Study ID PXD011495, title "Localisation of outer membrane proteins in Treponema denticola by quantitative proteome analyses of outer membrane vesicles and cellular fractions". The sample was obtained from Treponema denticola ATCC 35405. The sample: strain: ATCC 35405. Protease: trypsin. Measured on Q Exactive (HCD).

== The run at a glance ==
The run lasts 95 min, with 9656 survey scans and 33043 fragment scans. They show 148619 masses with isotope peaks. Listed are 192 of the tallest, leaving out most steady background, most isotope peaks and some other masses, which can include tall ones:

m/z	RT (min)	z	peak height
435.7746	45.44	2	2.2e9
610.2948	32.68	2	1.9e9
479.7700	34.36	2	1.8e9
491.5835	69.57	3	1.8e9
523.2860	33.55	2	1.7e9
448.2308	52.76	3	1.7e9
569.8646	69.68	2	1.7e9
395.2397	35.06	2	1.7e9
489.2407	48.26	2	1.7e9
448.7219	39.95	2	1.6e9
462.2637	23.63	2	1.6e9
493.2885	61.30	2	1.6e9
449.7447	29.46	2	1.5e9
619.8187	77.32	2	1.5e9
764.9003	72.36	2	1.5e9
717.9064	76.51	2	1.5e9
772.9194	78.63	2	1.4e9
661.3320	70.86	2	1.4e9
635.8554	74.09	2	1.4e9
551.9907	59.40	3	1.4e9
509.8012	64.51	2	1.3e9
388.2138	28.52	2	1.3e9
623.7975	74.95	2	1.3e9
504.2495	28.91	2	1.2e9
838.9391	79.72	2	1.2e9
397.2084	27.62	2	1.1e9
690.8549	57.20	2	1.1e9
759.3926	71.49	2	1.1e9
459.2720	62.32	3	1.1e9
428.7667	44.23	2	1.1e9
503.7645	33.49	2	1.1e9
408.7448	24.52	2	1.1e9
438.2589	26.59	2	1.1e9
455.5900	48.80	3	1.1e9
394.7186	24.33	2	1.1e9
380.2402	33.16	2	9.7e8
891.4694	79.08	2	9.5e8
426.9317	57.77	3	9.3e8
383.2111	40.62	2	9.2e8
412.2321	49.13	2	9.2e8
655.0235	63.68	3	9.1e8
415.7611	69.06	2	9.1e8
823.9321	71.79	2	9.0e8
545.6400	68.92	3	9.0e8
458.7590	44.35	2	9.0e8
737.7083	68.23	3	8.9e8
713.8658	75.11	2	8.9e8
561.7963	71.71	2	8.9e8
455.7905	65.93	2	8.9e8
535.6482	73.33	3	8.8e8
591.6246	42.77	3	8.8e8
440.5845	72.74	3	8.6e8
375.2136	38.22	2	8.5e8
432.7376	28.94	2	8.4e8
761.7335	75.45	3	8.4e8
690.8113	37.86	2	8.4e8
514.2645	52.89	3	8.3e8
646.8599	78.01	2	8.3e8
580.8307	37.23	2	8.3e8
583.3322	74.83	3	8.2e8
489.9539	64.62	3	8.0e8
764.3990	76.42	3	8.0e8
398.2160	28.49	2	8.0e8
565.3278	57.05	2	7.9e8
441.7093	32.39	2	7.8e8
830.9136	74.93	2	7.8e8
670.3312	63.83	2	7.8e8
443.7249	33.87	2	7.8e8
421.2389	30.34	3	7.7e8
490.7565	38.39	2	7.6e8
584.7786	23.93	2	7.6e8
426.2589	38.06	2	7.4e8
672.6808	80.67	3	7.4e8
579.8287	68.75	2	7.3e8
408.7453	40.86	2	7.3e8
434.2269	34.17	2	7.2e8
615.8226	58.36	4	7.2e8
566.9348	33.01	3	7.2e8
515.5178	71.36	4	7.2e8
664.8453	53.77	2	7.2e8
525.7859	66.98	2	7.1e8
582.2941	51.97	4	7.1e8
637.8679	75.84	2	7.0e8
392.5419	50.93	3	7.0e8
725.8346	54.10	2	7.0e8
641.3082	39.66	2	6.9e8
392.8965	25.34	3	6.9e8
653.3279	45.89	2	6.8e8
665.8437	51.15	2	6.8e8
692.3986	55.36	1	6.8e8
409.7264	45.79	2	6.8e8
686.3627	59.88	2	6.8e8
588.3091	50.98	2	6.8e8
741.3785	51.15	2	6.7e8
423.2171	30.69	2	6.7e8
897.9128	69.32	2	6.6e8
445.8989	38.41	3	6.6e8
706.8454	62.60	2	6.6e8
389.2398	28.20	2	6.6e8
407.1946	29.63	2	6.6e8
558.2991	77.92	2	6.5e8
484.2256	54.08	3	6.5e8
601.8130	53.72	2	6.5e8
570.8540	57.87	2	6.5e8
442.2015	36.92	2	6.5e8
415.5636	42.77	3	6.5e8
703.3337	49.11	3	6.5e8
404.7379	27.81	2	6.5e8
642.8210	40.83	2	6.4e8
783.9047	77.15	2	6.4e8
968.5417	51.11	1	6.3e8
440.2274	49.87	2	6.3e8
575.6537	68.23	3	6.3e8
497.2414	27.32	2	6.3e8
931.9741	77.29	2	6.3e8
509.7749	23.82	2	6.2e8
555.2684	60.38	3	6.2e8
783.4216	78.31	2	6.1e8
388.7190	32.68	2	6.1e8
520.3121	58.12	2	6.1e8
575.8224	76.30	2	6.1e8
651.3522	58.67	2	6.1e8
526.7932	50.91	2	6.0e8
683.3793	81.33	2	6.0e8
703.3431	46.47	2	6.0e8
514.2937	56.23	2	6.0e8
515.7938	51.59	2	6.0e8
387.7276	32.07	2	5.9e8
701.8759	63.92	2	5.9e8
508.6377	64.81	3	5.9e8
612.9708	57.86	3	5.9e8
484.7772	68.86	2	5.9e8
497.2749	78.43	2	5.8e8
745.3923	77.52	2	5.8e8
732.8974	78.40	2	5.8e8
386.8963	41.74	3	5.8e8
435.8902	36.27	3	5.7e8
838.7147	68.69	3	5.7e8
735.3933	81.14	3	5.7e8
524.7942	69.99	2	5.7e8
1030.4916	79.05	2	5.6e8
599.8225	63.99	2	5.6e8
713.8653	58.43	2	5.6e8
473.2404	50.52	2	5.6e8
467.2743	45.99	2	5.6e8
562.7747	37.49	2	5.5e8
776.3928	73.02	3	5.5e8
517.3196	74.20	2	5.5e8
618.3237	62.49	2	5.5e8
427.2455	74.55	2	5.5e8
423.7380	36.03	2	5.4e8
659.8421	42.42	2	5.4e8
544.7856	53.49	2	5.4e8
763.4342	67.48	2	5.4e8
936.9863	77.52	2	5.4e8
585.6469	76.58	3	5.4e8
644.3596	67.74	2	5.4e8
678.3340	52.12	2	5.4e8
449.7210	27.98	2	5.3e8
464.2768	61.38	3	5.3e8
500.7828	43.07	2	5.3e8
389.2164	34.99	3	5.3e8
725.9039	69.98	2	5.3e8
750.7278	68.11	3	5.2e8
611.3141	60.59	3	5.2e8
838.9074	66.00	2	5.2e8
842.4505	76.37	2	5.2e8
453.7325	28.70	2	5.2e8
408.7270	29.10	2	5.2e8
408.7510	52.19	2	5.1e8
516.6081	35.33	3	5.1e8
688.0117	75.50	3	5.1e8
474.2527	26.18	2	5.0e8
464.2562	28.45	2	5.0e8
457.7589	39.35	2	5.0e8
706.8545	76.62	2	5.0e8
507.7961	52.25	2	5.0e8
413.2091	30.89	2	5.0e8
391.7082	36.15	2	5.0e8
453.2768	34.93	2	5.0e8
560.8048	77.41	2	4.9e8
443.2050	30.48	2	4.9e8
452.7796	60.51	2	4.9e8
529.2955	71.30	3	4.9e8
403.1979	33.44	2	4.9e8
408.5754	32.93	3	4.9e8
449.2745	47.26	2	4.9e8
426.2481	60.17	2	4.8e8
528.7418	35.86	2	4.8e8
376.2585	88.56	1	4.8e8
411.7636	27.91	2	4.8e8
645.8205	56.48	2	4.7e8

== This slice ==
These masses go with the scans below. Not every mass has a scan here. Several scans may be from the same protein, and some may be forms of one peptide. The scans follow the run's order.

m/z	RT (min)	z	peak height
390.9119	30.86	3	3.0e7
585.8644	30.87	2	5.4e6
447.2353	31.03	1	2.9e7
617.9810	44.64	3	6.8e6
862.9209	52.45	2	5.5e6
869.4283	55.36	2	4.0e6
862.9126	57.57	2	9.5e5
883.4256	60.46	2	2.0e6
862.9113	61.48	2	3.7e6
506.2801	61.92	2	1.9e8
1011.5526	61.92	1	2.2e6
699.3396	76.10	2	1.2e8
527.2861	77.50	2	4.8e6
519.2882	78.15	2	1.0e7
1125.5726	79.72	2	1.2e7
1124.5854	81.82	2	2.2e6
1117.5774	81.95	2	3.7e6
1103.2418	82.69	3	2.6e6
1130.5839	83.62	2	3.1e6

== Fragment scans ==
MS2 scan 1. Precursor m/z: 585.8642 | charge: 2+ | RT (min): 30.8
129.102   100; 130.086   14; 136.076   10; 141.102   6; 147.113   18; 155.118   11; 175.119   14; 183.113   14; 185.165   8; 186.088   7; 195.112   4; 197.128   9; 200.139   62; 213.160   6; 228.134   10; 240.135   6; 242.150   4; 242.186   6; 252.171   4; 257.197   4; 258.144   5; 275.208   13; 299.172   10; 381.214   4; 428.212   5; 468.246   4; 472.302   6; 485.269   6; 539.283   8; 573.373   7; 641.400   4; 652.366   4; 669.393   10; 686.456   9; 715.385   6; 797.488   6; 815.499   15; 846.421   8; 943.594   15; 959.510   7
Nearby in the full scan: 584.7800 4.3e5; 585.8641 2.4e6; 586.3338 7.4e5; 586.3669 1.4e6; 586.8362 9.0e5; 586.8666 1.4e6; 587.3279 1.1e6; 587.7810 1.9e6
Sequences that fit: {"NIKEIANIKK": "confident"}
Source protein: peptidylprolyl isomerase (TDE_1658, Q73M52)
Interpreted peaks: {"147.113": "y1", "275.208": "y2", "573.373": "y5", "686.456": "y6", "815.499": "y7", "943.594": "y8", "472.302": "y8++", "228.134": "b2", "485.269": "b4", "669.393": "b6", "129.102": "y1-H2O", "130.086": "y1-NH3", "257.197": "y2-H2O", "797.488": "y7-H2O", "468.246": "b4-NH3", "652.366": "b6-NH3", "200.139": "a2", "641.400": "a6", "186.088": "internal AN", "240.135": "internal KE-H2O", "242.186": "internal IK", "258.144": "internal KE", "299.172": "internal IAN", "428.212": "internal EIAN"}

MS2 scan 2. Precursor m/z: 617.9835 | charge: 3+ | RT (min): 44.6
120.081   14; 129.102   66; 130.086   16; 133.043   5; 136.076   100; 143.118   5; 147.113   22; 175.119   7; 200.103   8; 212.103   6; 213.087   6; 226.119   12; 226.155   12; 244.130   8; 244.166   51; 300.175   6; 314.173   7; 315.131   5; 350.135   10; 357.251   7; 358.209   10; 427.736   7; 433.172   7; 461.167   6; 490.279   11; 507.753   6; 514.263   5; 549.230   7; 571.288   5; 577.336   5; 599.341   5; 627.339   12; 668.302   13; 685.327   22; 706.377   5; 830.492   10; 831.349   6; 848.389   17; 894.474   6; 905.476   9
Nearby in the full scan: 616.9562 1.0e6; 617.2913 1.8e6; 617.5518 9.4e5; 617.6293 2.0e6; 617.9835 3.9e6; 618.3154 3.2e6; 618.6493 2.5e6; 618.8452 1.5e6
Sequences that fit: {"KNAEAGNYVAQEGYIPK": "fairly confident"}
Source protein: peptidylprolyl isomerase (TDE_1658, Q73M52)
Interpreted peaks: {"147.113": "y1", "244.166": "y2", "357.251": "y3", "577.336": "y5", "706.377": "y6", "905.476": "y8", "514.263": "b5", "571.288": "b6", "685.327": "b7", "848.389": "b8", "129.102": "y1-H2O", "130.086": "y1-NH3", "226.155": "y2-H2O", "226.119": "b2-NH3", "668.302": "b7-NH3", "200.103": "internal AQ", "315.131": "internal NAE", "350.135": "internal EGY", "136.076": "immonium Y"}

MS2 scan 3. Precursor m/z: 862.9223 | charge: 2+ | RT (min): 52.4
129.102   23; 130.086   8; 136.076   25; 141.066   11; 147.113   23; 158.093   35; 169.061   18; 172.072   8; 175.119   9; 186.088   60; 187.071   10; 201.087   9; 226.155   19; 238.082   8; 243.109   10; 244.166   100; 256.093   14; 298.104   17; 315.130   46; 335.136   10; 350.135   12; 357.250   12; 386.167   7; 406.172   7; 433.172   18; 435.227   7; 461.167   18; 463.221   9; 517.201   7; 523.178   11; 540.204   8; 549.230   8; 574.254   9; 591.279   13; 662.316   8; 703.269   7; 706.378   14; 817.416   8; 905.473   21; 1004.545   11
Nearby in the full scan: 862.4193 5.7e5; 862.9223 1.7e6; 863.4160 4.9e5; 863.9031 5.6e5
Sequences that fit: {"NAEAGNYVAQEGYIPK with an M+1 precursor": "confident"}
Source protein: peptidylprolyl isomerase (TDE_1658, Q73M52)
Interpreted peaks: {"147.113": "y1", "244.166": "y2", "357.250": "y3", "706.378": "y6", "905.473": "y8", "1004.545": "y9", "186.088": "b2", "315.130": "b3", "386.167": "b4", "129.102": "y1-H2O", "130.086": "y1-NH3", "226.155": "y2-H2O", "817.416": "y7-NH3", "169.061": "b2-NH3", "298.104": "b3-NH3", "540.204": "b6-NH3", "703.269": "b7-NH3", "158.093": "a2", "172.072": "internal GN", "187.071": "internal EG", "201.087": "internal AE", "243.109": "internal AGN", "335.136": "internal GNY", "350.135": "internal EGY", "406.172": "internal AGNY", "463.221": "internal EGYI", "136.076": "immonium Y"}

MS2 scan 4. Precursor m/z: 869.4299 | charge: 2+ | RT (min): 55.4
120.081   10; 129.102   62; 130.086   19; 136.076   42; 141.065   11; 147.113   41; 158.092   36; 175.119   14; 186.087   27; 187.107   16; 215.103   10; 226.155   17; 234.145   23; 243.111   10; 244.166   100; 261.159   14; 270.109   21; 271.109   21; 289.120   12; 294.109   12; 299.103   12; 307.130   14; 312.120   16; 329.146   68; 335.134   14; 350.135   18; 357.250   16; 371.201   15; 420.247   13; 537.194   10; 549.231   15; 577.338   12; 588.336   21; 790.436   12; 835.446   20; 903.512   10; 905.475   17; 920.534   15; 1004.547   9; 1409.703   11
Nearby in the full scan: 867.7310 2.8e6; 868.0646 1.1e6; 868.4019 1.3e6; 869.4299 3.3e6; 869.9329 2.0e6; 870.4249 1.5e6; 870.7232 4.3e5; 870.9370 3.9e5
Compared with scan 2, this peptide measures about 114.08 Da lighter. Shared peaks include scan 2's y1, y2, y3, y5 and y8.
Sequences that fit: {"NAE(me)AGNYVAQEGYIPK": "fairly confident"}
Source protein: peptidylprolyl isomerase (TDE_1658, Q73M52)
Interpreted peaks: {"147.113": "y1", "244.166": "y2", "357.250": "y3", "577.338": "y5", "905.475": "y8", "1004.547": "y9", "1409.703": "y13", "186.087": "b2", "329.146": "b3", "129.102": "y1-H2O", "130.086": "y1-NH3", "226.155": "y2-H2O", "312.120": "b3-NH3", "158.092": "a2", "187.107": "internal AE(me)-CO", "215.103": "internal AE(me)", "243.111": "internal AGN", "335.134": "internal GNY", "350.135": "internal EGY", "136.076": "immonium Y"}

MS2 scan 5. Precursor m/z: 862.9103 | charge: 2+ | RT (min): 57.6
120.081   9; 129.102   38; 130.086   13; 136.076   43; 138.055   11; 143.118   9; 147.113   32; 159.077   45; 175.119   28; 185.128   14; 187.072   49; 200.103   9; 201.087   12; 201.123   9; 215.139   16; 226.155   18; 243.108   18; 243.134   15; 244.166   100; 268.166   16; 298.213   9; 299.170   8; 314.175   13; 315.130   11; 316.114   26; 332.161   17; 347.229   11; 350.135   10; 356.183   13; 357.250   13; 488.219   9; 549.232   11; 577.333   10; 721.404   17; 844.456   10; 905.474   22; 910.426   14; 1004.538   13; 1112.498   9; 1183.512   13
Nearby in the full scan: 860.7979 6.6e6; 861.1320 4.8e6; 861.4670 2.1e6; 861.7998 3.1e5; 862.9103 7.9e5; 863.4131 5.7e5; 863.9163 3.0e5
Compared with scan 4, this peptide measures about 13.04 Da lighter. The peaks in common include scan 4's y1, y2, y3, y5, y8 and y9. Shifted by that mass: scan 4's b3 to 316.114.
Sequences that fit: {"N(deam)AEAGNYVAQEGYIPK": "confident"}
Source protein: peptidylprolyl isomerase (TDE_1658, Q73M52)
Interpreted peaks: {"147.113": "y1", "244.166": "y2", "357.250": "y3", "577.333": "y5", "905.474": "y8", "1004.538": "y9", "187.072": "b2", "316.114": "b3", "129.102": "y1-H2O", "130.086": "y1-NH3", "226.155": "y2-H2O", "159.077": "a2", "200.103": "internal AQ", "201.087": "internal AE", "243.108": "internal AGN", "299.170": "internal VAQ", "315.130": "internal QEG", "350.135": "internal EGY", "136.076": "immonium Y"}

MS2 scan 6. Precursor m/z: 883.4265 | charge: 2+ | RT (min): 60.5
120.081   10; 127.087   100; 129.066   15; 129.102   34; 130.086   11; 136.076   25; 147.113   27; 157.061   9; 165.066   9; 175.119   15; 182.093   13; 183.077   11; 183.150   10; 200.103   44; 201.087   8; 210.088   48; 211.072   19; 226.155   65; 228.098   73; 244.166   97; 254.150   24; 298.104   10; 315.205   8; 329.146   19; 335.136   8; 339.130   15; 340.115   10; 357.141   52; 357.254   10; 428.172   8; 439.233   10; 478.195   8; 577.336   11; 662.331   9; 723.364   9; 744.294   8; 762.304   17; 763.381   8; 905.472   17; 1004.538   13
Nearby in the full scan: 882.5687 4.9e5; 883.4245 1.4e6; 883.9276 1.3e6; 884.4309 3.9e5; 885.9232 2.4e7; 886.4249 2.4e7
Relative to scan 4, this peptide measures about 27.99 Da heavier. Shared peaks include scan 4's y1, y2, y3, y5, y8 and y9. Moved by the same mass: scan 4's b3 to 357.141.
Sequences that fit: {"(ac)-NAEAGNYVAQEGYIPK": "fairly confident"}
Source protein: peptidylprolyl isomerase (TDE_1658, Q73M52)
Interpreted peaks: {"147.113": "y1", "244.166": "y2", "357.254": "y3", "577.336": "y5", "905.472": "y8", "1004.538": "y9", "157.061": "b1", "228.098": "b2", "357.141": "b3", "428.172": "b4", "762.304": "b7", "129.102": "y1-H2O", "130.086": "y1-NH3", "226.155": "y2-H2O", "210.088": "b2-H2O", "211.072": "b2-NH3", "339.130": "b3-H2O", "340.115": "b3-NH3", "744.294": "b7-H2O", "129.066": "a1", "200.103": "a2", "329.146": "a3", "183.077": "internal AE-H2O", "201.087": "internal AE", "335.136": "internal GNY", "478.195": "internal QEGY", "136.076": "immonium Y"}

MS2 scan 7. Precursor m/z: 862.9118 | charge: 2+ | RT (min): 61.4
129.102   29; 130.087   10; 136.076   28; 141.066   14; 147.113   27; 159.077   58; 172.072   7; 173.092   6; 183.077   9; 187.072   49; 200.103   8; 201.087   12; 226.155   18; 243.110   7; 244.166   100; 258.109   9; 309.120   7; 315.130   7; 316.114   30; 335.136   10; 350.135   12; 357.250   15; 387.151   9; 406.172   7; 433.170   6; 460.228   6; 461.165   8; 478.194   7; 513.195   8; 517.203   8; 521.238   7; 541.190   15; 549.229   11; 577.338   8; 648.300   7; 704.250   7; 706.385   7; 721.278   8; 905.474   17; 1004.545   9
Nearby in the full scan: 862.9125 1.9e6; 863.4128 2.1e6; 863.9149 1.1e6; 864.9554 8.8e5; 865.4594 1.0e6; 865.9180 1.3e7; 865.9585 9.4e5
The same precursor as scan 5, but 4 min later. Recurring here: scan 5's b2, b3, y1, y2, y3, y5, y8 and y9.
Sequences that fit: {"N(deam)AEAGNYVAQEGYIPK": "fairly confident"}
Source protein: peptidylprolyl isomerase (TDE_1658, Q73M52)
Interpreted peaks: {"147.113": "y1", "244.166": "y2", "357.250": "y3", "577.338": "y5", "905.474": "y8", "1004.545": "y9", "187.072": "b2", "316.114": "b3", "387.151": "b4", "721.278": "b7", "129.102": "y1-H2O", "130.087": "y1-NH3", "226.155": "y2-H2O", "541.190": "b6-NH3", "704.250": "b7-NH3", "159.077": "a2", "172.072": "internal GN", "173.092": "internal AE-CO", "183.077": "internal AE-H2O", "200.103": "internal AQ", "201.087": "internal AE", "243.110": "internal AGN", "258.109": "internal QE", "315.130": "internal QEG", "335.136": "internal GNY", "350.135": "internal EGY", "406.172": "internal AGNY", "478.194": "internal QEGY", "136.076": "immonium Y"}

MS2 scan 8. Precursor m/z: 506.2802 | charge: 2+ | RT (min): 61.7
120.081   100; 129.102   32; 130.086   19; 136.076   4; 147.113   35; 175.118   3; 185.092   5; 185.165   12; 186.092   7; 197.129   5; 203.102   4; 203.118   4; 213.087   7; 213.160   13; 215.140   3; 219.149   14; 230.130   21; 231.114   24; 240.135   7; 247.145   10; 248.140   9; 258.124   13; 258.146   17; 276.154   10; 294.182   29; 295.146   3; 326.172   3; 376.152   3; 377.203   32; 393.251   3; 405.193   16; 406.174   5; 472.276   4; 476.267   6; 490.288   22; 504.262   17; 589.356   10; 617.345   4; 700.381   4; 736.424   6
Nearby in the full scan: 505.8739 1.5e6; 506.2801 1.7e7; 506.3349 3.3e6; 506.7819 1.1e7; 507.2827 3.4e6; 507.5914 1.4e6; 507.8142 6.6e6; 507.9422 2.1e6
Sequences that fit: {"QFFVITEK": "confident"}
Source protein: peptidylprolyl isomerase (TDE_1658, Q73M52)
Interpreted peaks: {"147.113": "y1", "276.154": "y2", "377.203": "y3", "490.288": "y4", "589.356": "y5", "736.424": "y6", "129.102": "y1-H2O", "130.086": "y1-NH3", "258.146": "y2-H2O", "472.276": "y4-H2O", "258.124": "b2-H2O", "405.193": "b3-H2O", "406.174": "b3-NH3", "504.262": "b4-H2O", "617.345": "b5-H2O", "248.140": "a2", "185.165": "internal VI-CO", "197.129": "internal IT-H2O", "213.160": "internal VI", "215.140": "internal IT", "219.149": "internal FV-CO", "247.145": "internal FV", "295.146": "internal FF", "120.081": "immonium F"}

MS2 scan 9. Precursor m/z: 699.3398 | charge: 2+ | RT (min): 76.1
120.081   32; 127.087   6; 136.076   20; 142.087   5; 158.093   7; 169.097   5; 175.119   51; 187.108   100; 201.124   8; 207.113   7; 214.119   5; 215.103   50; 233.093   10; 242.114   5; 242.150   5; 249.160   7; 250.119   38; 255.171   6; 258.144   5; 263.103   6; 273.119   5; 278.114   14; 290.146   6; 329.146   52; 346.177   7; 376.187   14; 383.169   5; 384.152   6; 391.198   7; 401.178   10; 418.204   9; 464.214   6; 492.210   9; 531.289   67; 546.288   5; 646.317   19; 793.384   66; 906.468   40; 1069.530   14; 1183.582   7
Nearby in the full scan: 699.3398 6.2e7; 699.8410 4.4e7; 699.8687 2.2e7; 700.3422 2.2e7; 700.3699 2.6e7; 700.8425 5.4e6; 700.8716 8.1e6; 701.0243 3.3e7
Sequences that fit: {"DVNYIFDIQDR": "confident"}
Source protein: peptidylprolyl isomerase (TDE_1658, Q73M52)
Interpreted peaks: {"175.119": "y1", "290.146": "y2", "418.204": "y3", "531.289": "y4", "646.317": "y5", "793.384": "y6", "906.468": "y7", "1069.530": "y8", "1183.582": "y9", "215.103": "b2", "329.146": "b3", "492.210": "b4", "158.093": "y1-NH3", "273.119": "y2-NH3", "401.178": "y3-NH3", "187.108": "a2", "464.214": "a4", "214.119": "internal VN", "242.150": "internal IQ", "250.119": "internal NY-CO", "263.103": "internal FD", "278.114": "internal NY", "376.187": "internal IFD", "391.198": "internal NYI", "120.081": "immonium F", "136.076": "immonium Y"}

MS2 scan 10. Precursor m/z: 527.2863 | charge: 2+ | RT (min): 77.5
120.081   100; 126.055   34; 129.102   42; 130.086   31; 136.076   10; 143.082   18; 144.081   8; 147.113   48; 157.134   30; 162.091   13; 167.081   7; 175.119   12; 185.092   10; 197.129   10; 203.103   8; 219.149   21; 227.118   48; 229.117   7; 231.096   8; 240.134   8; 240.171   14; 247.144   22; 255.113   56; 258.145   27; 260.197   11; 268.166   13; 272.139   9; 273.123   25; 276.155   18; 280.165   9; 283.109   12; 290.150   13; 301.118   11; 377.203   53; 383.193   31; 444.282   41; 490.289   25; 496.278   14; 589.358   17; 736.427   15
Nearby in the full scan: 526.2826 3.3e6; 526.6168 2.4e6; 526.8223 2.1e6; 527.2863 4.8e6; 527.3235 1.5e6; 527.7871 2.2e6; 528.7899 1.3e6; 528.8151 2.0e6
Compared with scan 8, this peptide measures about 42.01 Da heavier. Shared peaks include that scan's y1, y2, y3, y4, y5 and y6.
Sequences that fit: {"(ac)-QFFVITEK": "leaning"}
Source protein: peptidylprolyl isomerase (TDE_1658, Q73M52), if the peptide is right
Interpreted peaks: {"147.113": "y1", "276.155": "y2", "377.203": "y3", "490.289": "y4", "589.358": "y5", "736.427": "y6", "129.102": "y1-H2O", "130.086": "y1-NH3", "258.145": "y2-H2O", "301.118": "b2-NH3", "143.082": "a1", "290.150": "a2", "203.103": "internal TE-CO", "219.149": "internal FV-CO", "231.096": "internal TE", "247.144": "internal FV", "120.081": "immonium F"}

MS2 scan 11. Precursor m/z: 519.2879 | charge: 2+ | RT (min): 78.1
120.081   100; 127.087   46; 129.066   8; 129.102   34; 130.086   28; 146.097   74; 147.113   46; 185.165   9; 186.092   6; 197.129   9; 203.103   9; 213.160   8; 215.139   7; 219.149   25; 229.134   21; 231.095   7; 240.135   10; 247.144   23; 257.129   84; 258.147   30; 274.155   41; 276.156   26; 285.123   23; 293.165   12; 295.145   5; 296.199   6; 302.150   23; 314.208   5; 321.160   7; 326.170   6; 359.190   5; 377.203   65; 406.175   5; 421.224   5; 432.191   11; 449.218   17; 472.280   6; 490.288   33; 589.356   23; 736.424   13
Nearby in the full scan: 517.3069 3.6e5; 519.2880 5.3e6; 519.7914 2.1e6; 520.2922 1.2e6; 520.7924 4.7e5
Compared with scan 8, the neutral mass is about 26.02 Da heavier. Recurring here: that scan's y1, y2, y3, y4, y5 and y6.
Sequences that fit: {"(+26)-QFFVITEK": "leaning"}
Source protein: peptidylprolyl isomerase (TDE_1658, Q73M52), if the peptide is right
Interpreted peaks: {"147.113": "y1", "276.156": "y2", "377.203": "y3", "490.288": "y4", "589.356": "y5", "736.424": "y6", "302.150": "b2", "449.218": "b3", "129.102": "y1-H2O", "130.086": "y1-NH3", "258.147": "y2-H2O", "359.190": "y3-H2O", "472.280": "y4-H2O", "285.123": "b2-NH3", "432.191": "b3-NH3", "127.087": "a1", "274.155": "a2", "421.224": "a3", "185.165": "internal VI-CO", "197.129": "internal IT-H2O", "213.160": "internal VI", "215.139": "internal IT", "219.149": "internal FV-CO", "247.144": "internal FV", "295.145": "internal FF", "296.199": "internal VIT-H2O", "314.208": "internal VIT", "120.081": "immonium F"}

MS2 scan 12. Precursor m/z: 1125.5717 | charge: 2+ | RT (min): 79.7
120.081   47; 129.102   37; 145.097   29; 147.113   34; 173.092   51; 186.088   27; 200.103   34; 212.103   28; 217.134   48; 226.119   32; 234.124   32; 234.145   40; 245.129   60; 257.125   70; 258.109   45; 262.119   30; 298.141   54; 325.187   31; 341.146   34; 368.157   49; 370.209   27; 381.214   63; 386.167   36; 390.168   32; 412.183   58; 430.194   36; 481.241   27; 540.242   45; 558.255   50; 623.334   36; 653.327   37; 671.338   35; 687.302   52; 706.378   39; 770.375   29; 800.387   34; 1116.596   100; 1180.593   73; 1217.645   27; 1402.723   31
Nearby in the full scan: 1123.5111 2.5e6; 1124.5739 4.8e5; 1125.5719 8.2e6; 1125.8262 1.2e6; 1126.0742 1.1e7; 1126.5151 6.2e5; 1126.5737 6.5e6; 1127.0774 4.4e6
Sequences that fit: {"TAEGAQLLNATPEALM(ox)EIFSK": "confident"}
Source protein: peptidylprolyl isomerase (TDE_1658, Q73M52)
Interpreted peaks: {"147.113": "y1", "234.145": "y2", "381.214": "y3", "770.375": "y6", "1180.593": "y10", "173.092": "b2", "430.194": "b5", "558.255": "b6", "671.338": "b7", "129.102": "y1-H2O", "706.378": "y6-CH4SO", "1116.596": "y10-CH4SO", "1217.645": "y11-CH4SO", "1402.723": "y13-CH4SO", "341.146": "b4-H2O", "412.183": "b5-H2O", "540.242": "b6-H2O", "653.327": "b7-H2O", "145.097": "a2", "186.088": "internal NA", "200.103": "internal AQ", "257.125": "internal GAQ", "258.109": "internal AEG", "298.141": "internal PEA", "370.209": "internal GAQL", "386.167": "internal EGAQ", "390.168": "internal LM(ox)E", "687.302": "internal PEALM(ox)E", "120.081": "immonium F"}

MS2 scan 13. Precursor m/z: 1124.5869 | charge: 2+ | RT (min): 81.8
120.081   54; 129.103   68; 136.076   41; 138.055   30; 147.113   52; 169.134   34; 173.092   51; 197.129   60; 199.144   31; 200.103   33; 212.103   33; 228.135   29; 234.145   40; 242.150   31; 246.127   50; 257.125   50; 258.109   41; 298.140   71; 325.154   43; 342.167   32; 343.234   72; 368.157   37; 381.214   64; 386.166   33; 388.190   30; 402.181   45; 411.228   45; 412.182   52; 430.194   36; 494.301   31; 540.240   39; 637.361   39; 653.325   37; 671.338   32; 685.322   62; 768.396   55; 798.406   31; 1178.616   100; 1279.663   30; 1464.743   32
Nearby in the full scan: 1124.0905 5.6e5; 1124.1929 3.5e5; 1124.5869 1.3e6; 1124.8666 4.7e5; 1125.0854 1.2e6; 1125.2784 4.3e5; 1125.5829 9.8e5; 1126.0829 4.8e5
Against scan 12, the neutral mass is about 1.97 Da lighter. Shared peaks include scan 12's b2, b5, b7, y1, y2 and y3. Moved by the same mass: scan 12's y6 to 768.396, y10 to 1178.616.
Sequences that fit: {"TAEGAQLLNATPEALME(me)IFSK": "fairly confident"}
Source protein: peptidylprolyl isomerase (TDE_1658, Q73M52)
Interpreted peaks: {"147.113": "y1", "234.145": "y2", "381.214": "y3", "494.301": "y4", "637.361": "y5", "768.396": "y6", "1178.616": "y10", "1279.663": "y11", "1464.743": "y13", "173.092": "b2", "430.194": "b5", "671.338": "b7", "129.103": "y1-H2O", "412.182": "b5-H2O", "540.240": "b6-H2O", "653.325": "b7-H2O", "200.103": "internal AQ", "228.135": "internal LN", "242.150": "internal QL", "257.125": "internal GAQ", "258.109": "internal AEG", "298.140": "internal PEA", "386.166": "internal EGAQ", "388.190": "internal LME(me)", "411.228": "internal PEAL", "685.322": "internal PEALME(me)", "120.081": "immonium F"}

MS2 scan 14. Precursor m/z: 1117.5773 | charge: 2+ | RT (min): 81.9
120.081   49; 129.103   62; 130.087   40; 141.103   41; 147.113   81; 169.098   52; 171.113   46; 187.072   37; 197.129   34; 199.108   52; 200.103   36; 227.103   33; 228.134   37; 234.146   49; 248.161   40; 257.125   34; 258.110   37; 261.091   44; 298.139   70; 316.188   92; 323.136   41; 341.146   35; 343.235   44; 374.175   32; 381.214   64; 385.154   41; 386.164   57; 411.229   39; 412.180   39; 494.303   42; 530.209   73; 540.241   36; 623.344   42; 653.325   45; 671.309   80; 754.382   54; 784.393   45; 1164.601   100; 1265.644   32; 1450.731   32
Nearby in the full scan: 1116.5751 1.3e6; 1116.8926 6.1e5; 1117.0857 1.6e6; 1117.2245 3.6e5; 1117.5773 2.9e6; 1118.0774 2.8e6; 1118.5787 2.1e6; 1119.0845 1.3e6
Against scan 13, the neutral mass is about 14.02 Da lighter. Recurring here: scan 13's y1, y2, y3 and y4. Moved by the same mass: scan 13's y5 to 623.344, y6 to 754.382, y10 to 1164.601, y11 to 1265.644, y13 to 1450.731.
Sequences that fit: {"TAEGAQLLNATPEALMEIFSK": "fairly confident"}
Source protein: peptidylprolyl isomerase (TDE_1658, Q73M52)
Interpreted peaks: {"147.113": "y1", "234.146": "y2", "381.214": "y3", "494.303": "y4", "623.344": "y5", "754.382": "y6", "1164.601": "y10", "1265.644": "y11", "1450.731": "y13", "129.103": "y1-H2O", "130.087": "y1-NH3", "341.146": "b4-H2O", "412.180": "b5-H2O", "540.241": "b6-H2O", "653.325": "b7-H2O", "257.125": "internal GAQ", "258.110": "internal AEG", "298.139": "internal PEA", "374.175": "internal LME", "671.309": "internal PEALME", "120.081": "immonium F"}

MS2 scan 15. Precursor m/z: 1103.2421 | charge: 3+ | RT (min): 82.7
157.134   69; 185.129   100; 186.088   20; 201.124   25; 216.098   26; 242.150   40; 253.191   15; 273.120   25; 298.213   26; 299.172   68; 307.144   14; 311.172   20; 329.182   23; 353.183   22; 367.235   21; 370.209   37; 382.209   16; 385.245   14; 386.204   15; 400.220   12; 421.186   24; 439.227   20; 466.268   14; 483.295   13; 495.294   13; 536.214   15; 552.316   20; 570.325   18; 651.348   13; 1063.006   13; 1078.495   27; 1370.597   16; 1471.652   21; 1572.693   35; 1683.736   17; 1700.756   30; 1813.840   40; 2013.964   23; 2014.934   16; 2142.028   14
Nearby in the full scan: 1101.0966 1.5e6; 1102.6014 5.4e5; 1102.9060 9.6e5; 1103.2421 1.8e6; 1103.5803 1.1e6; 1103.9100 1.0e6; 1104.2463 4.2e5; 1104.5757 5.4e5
Sequences that fit: {"ALLSQGLALNAIQSIIQTTYEGLRTDDNC(cam)K with an M+1 precursor": "confident"}
Source protein: peptidylprolyl isomerase (TDE_1658, Q73M52)
Interpreted peaks: {"307.144": "y2", "421.186": "y3", "536.214": "y4", "1078.495": "y9", "1370.597": "y11", "1471.652": "y12", "1572.693": "y13", "1700.756": "y14", "1813.840": "y15", "2013.964": "y17", "2142.028": "y18", "185.129": "b2", "298.213": "b3", "385.245": "b4", "570.325": "b6", "1683.736": "y14-NH3", "1063.006": "y18-NH3++", "367.235": "b4-H2O", "495.294": "b5-H2O", "552.316": "b6-H2O", "157.134": "a2", "186.088": "internal QG", "201.124": "internal LS", "216.098": "internal SQ", "242.150": "internal IQ", "273.120": "internal SQG", "299.172": "internal QGL", "311.172": "internal LSQ-H2O", "329.182": "internal LSQ", "370.209": "internal QGLA", "386.204": "internal LSQG", "400.220": "internal AIQS"}

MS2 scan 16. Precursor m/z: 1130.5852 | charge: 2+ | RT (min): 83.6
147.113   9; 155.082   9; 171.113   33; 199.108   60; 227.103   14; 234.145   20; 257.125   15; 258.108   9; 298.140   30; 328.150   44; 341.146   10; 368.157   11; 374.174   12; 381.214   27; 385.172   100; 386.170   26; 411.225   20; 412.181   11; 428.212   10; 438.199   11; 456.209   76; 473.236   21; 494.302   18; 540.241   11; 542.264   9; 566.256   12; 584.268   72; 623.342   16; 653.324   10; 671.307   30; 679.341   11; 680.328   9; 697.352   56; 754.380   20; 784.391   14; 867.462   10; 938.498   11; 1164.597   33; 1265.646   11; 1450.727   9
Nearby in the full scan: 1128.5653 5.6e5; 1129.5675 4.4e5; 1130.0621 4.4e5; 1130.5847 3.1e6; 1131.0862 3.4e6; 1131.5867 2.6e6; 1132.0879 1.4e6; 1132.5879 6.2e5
Compared with scan 14, this peptide measures about 26.02 Da heavier. Shared peaks include that scan's y2, y3, y4, y5, y6, y10, y11 and y13.
Sequences that fit: {"(+26)-TAEGAQLLNATPEALMEIFSK": "fairly confident"}
Source protein: peptidylprolyl isomerase (TDE_1658, Q73M52)
Interpreted peaks: {"147.113": "y1", "234.145": "y2", "381.214": "y3", "494.302": "y4", "623.342": "y5", "754.380": "y6", "867.462": "y7", "938.498": "y8", "1164.597": "y10", "1265.646": "y11", "1450.727": "y13", "199.108": "b2", "328.150": "b3", "385.172": "b4", "456.209": "b5", "584.268": "b6", "697.352": "b7", "438.199": "b5-H2O", "566.256": "b6-H2O", "679.341": "b7-H2O", "680.328": "b7-NH3", "171.113": "a2", "428.212": "a5", "227.103": "internal PE", "257.125": "internal GAQ", "258.108": "internal AEG", "298.140": "internal PEA", "374.174": "internal LME", "386.170": "internal EGAQ", "411.225": "internal PEAL", "542.264": "internal PEALM", "671.307": "internal PEALME"}

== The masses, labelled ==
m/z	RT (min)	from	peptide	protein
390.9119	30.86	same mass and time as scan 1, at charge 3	NIKEIANIKK	peptidylprolyl isomerase (Q73M52)
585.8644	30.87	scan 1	NIKEIANIKK	peptidylprolyl isomerase (Q73M52)
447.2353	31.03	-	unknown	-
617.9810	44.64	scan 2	KNAEAGNYVAQEGYIPK	peptidylprolyl isomerase (Q73M52)
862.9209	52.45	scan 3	NAEAGNYVAQEGYIPK with an M+1 precursor	peptidylprolyl isomerase (Q73M52)
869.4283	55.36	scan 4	NAE(me)AGNYVAQEGYIPK	peptidylprolyl isomerase (Q73M52)
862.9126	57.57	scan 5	N(deam)AEAGNYVAQEGYIPK	peptidylprolyl isomerase (Q73M52)
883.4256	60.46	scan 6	(ac)-NAEAGNYVAQEGYIPK	peptidylprolyl isomerase (Q73M52)
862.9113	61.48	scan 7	N(deam)AEAGNYVAQEGYIPK	peptidylprolyl isomerase (Q73M52)
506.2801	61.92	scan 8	QFFVITEK	peptidylprolyl isomerase (Q73M52)
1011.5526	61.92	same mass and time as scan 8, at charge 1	QFFVITEK	peptidylprolyl isomerase (Q73M52)
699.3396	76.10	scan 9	DVNYIFDIQDR	peptidylprolyl isomerase (Q73M52)
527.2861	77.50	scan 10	(ac)-QFFVITEK (uncertain)	peptidylprolyl isomerase (Q73M52), if the peptide is right
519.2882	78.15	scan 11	(+26)-QFFVITEK (uncertain)	peptidylprolyl isomerase (Q73M52), if the peptide is right
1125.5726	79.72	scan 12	TAEGAQLLNATPEALM(ox)EIFSK	peptidylprolyl isomerase (Q73M52)
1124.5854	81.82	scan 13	TAEGAQLLNATPEALME(me)IFSK	peptidylprolyl isomerase (Q73M52)
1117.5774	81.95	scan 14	TAEGAQLLNATPEALMEIFSK	peptidylprolyl isomerase (Q73M52)
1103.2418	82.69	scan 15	ALLSQGLALNAIQSIIQTTYEGLRTDDNC(cam)K with an M+1 precursor	peptidylprolyl isomerase (Q73M52)
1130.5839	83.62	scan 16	(+26)-TAEGAQLLNATPEALMEIFSK	peptidylprolyl isomerase (Q73M52)

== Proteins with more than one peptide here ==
- Scans 1, 2, 3, 4, 5, 6, 7, 8, 9, 12, 13, 14, 15 and 16: 7 peptides of peptidylprolyl isomerase (TDE_1658, Q73M52). These scans cover residues 220-277, 282-289 and 315-344 of its 358 residues. Scans 10 and 11 may belong here too.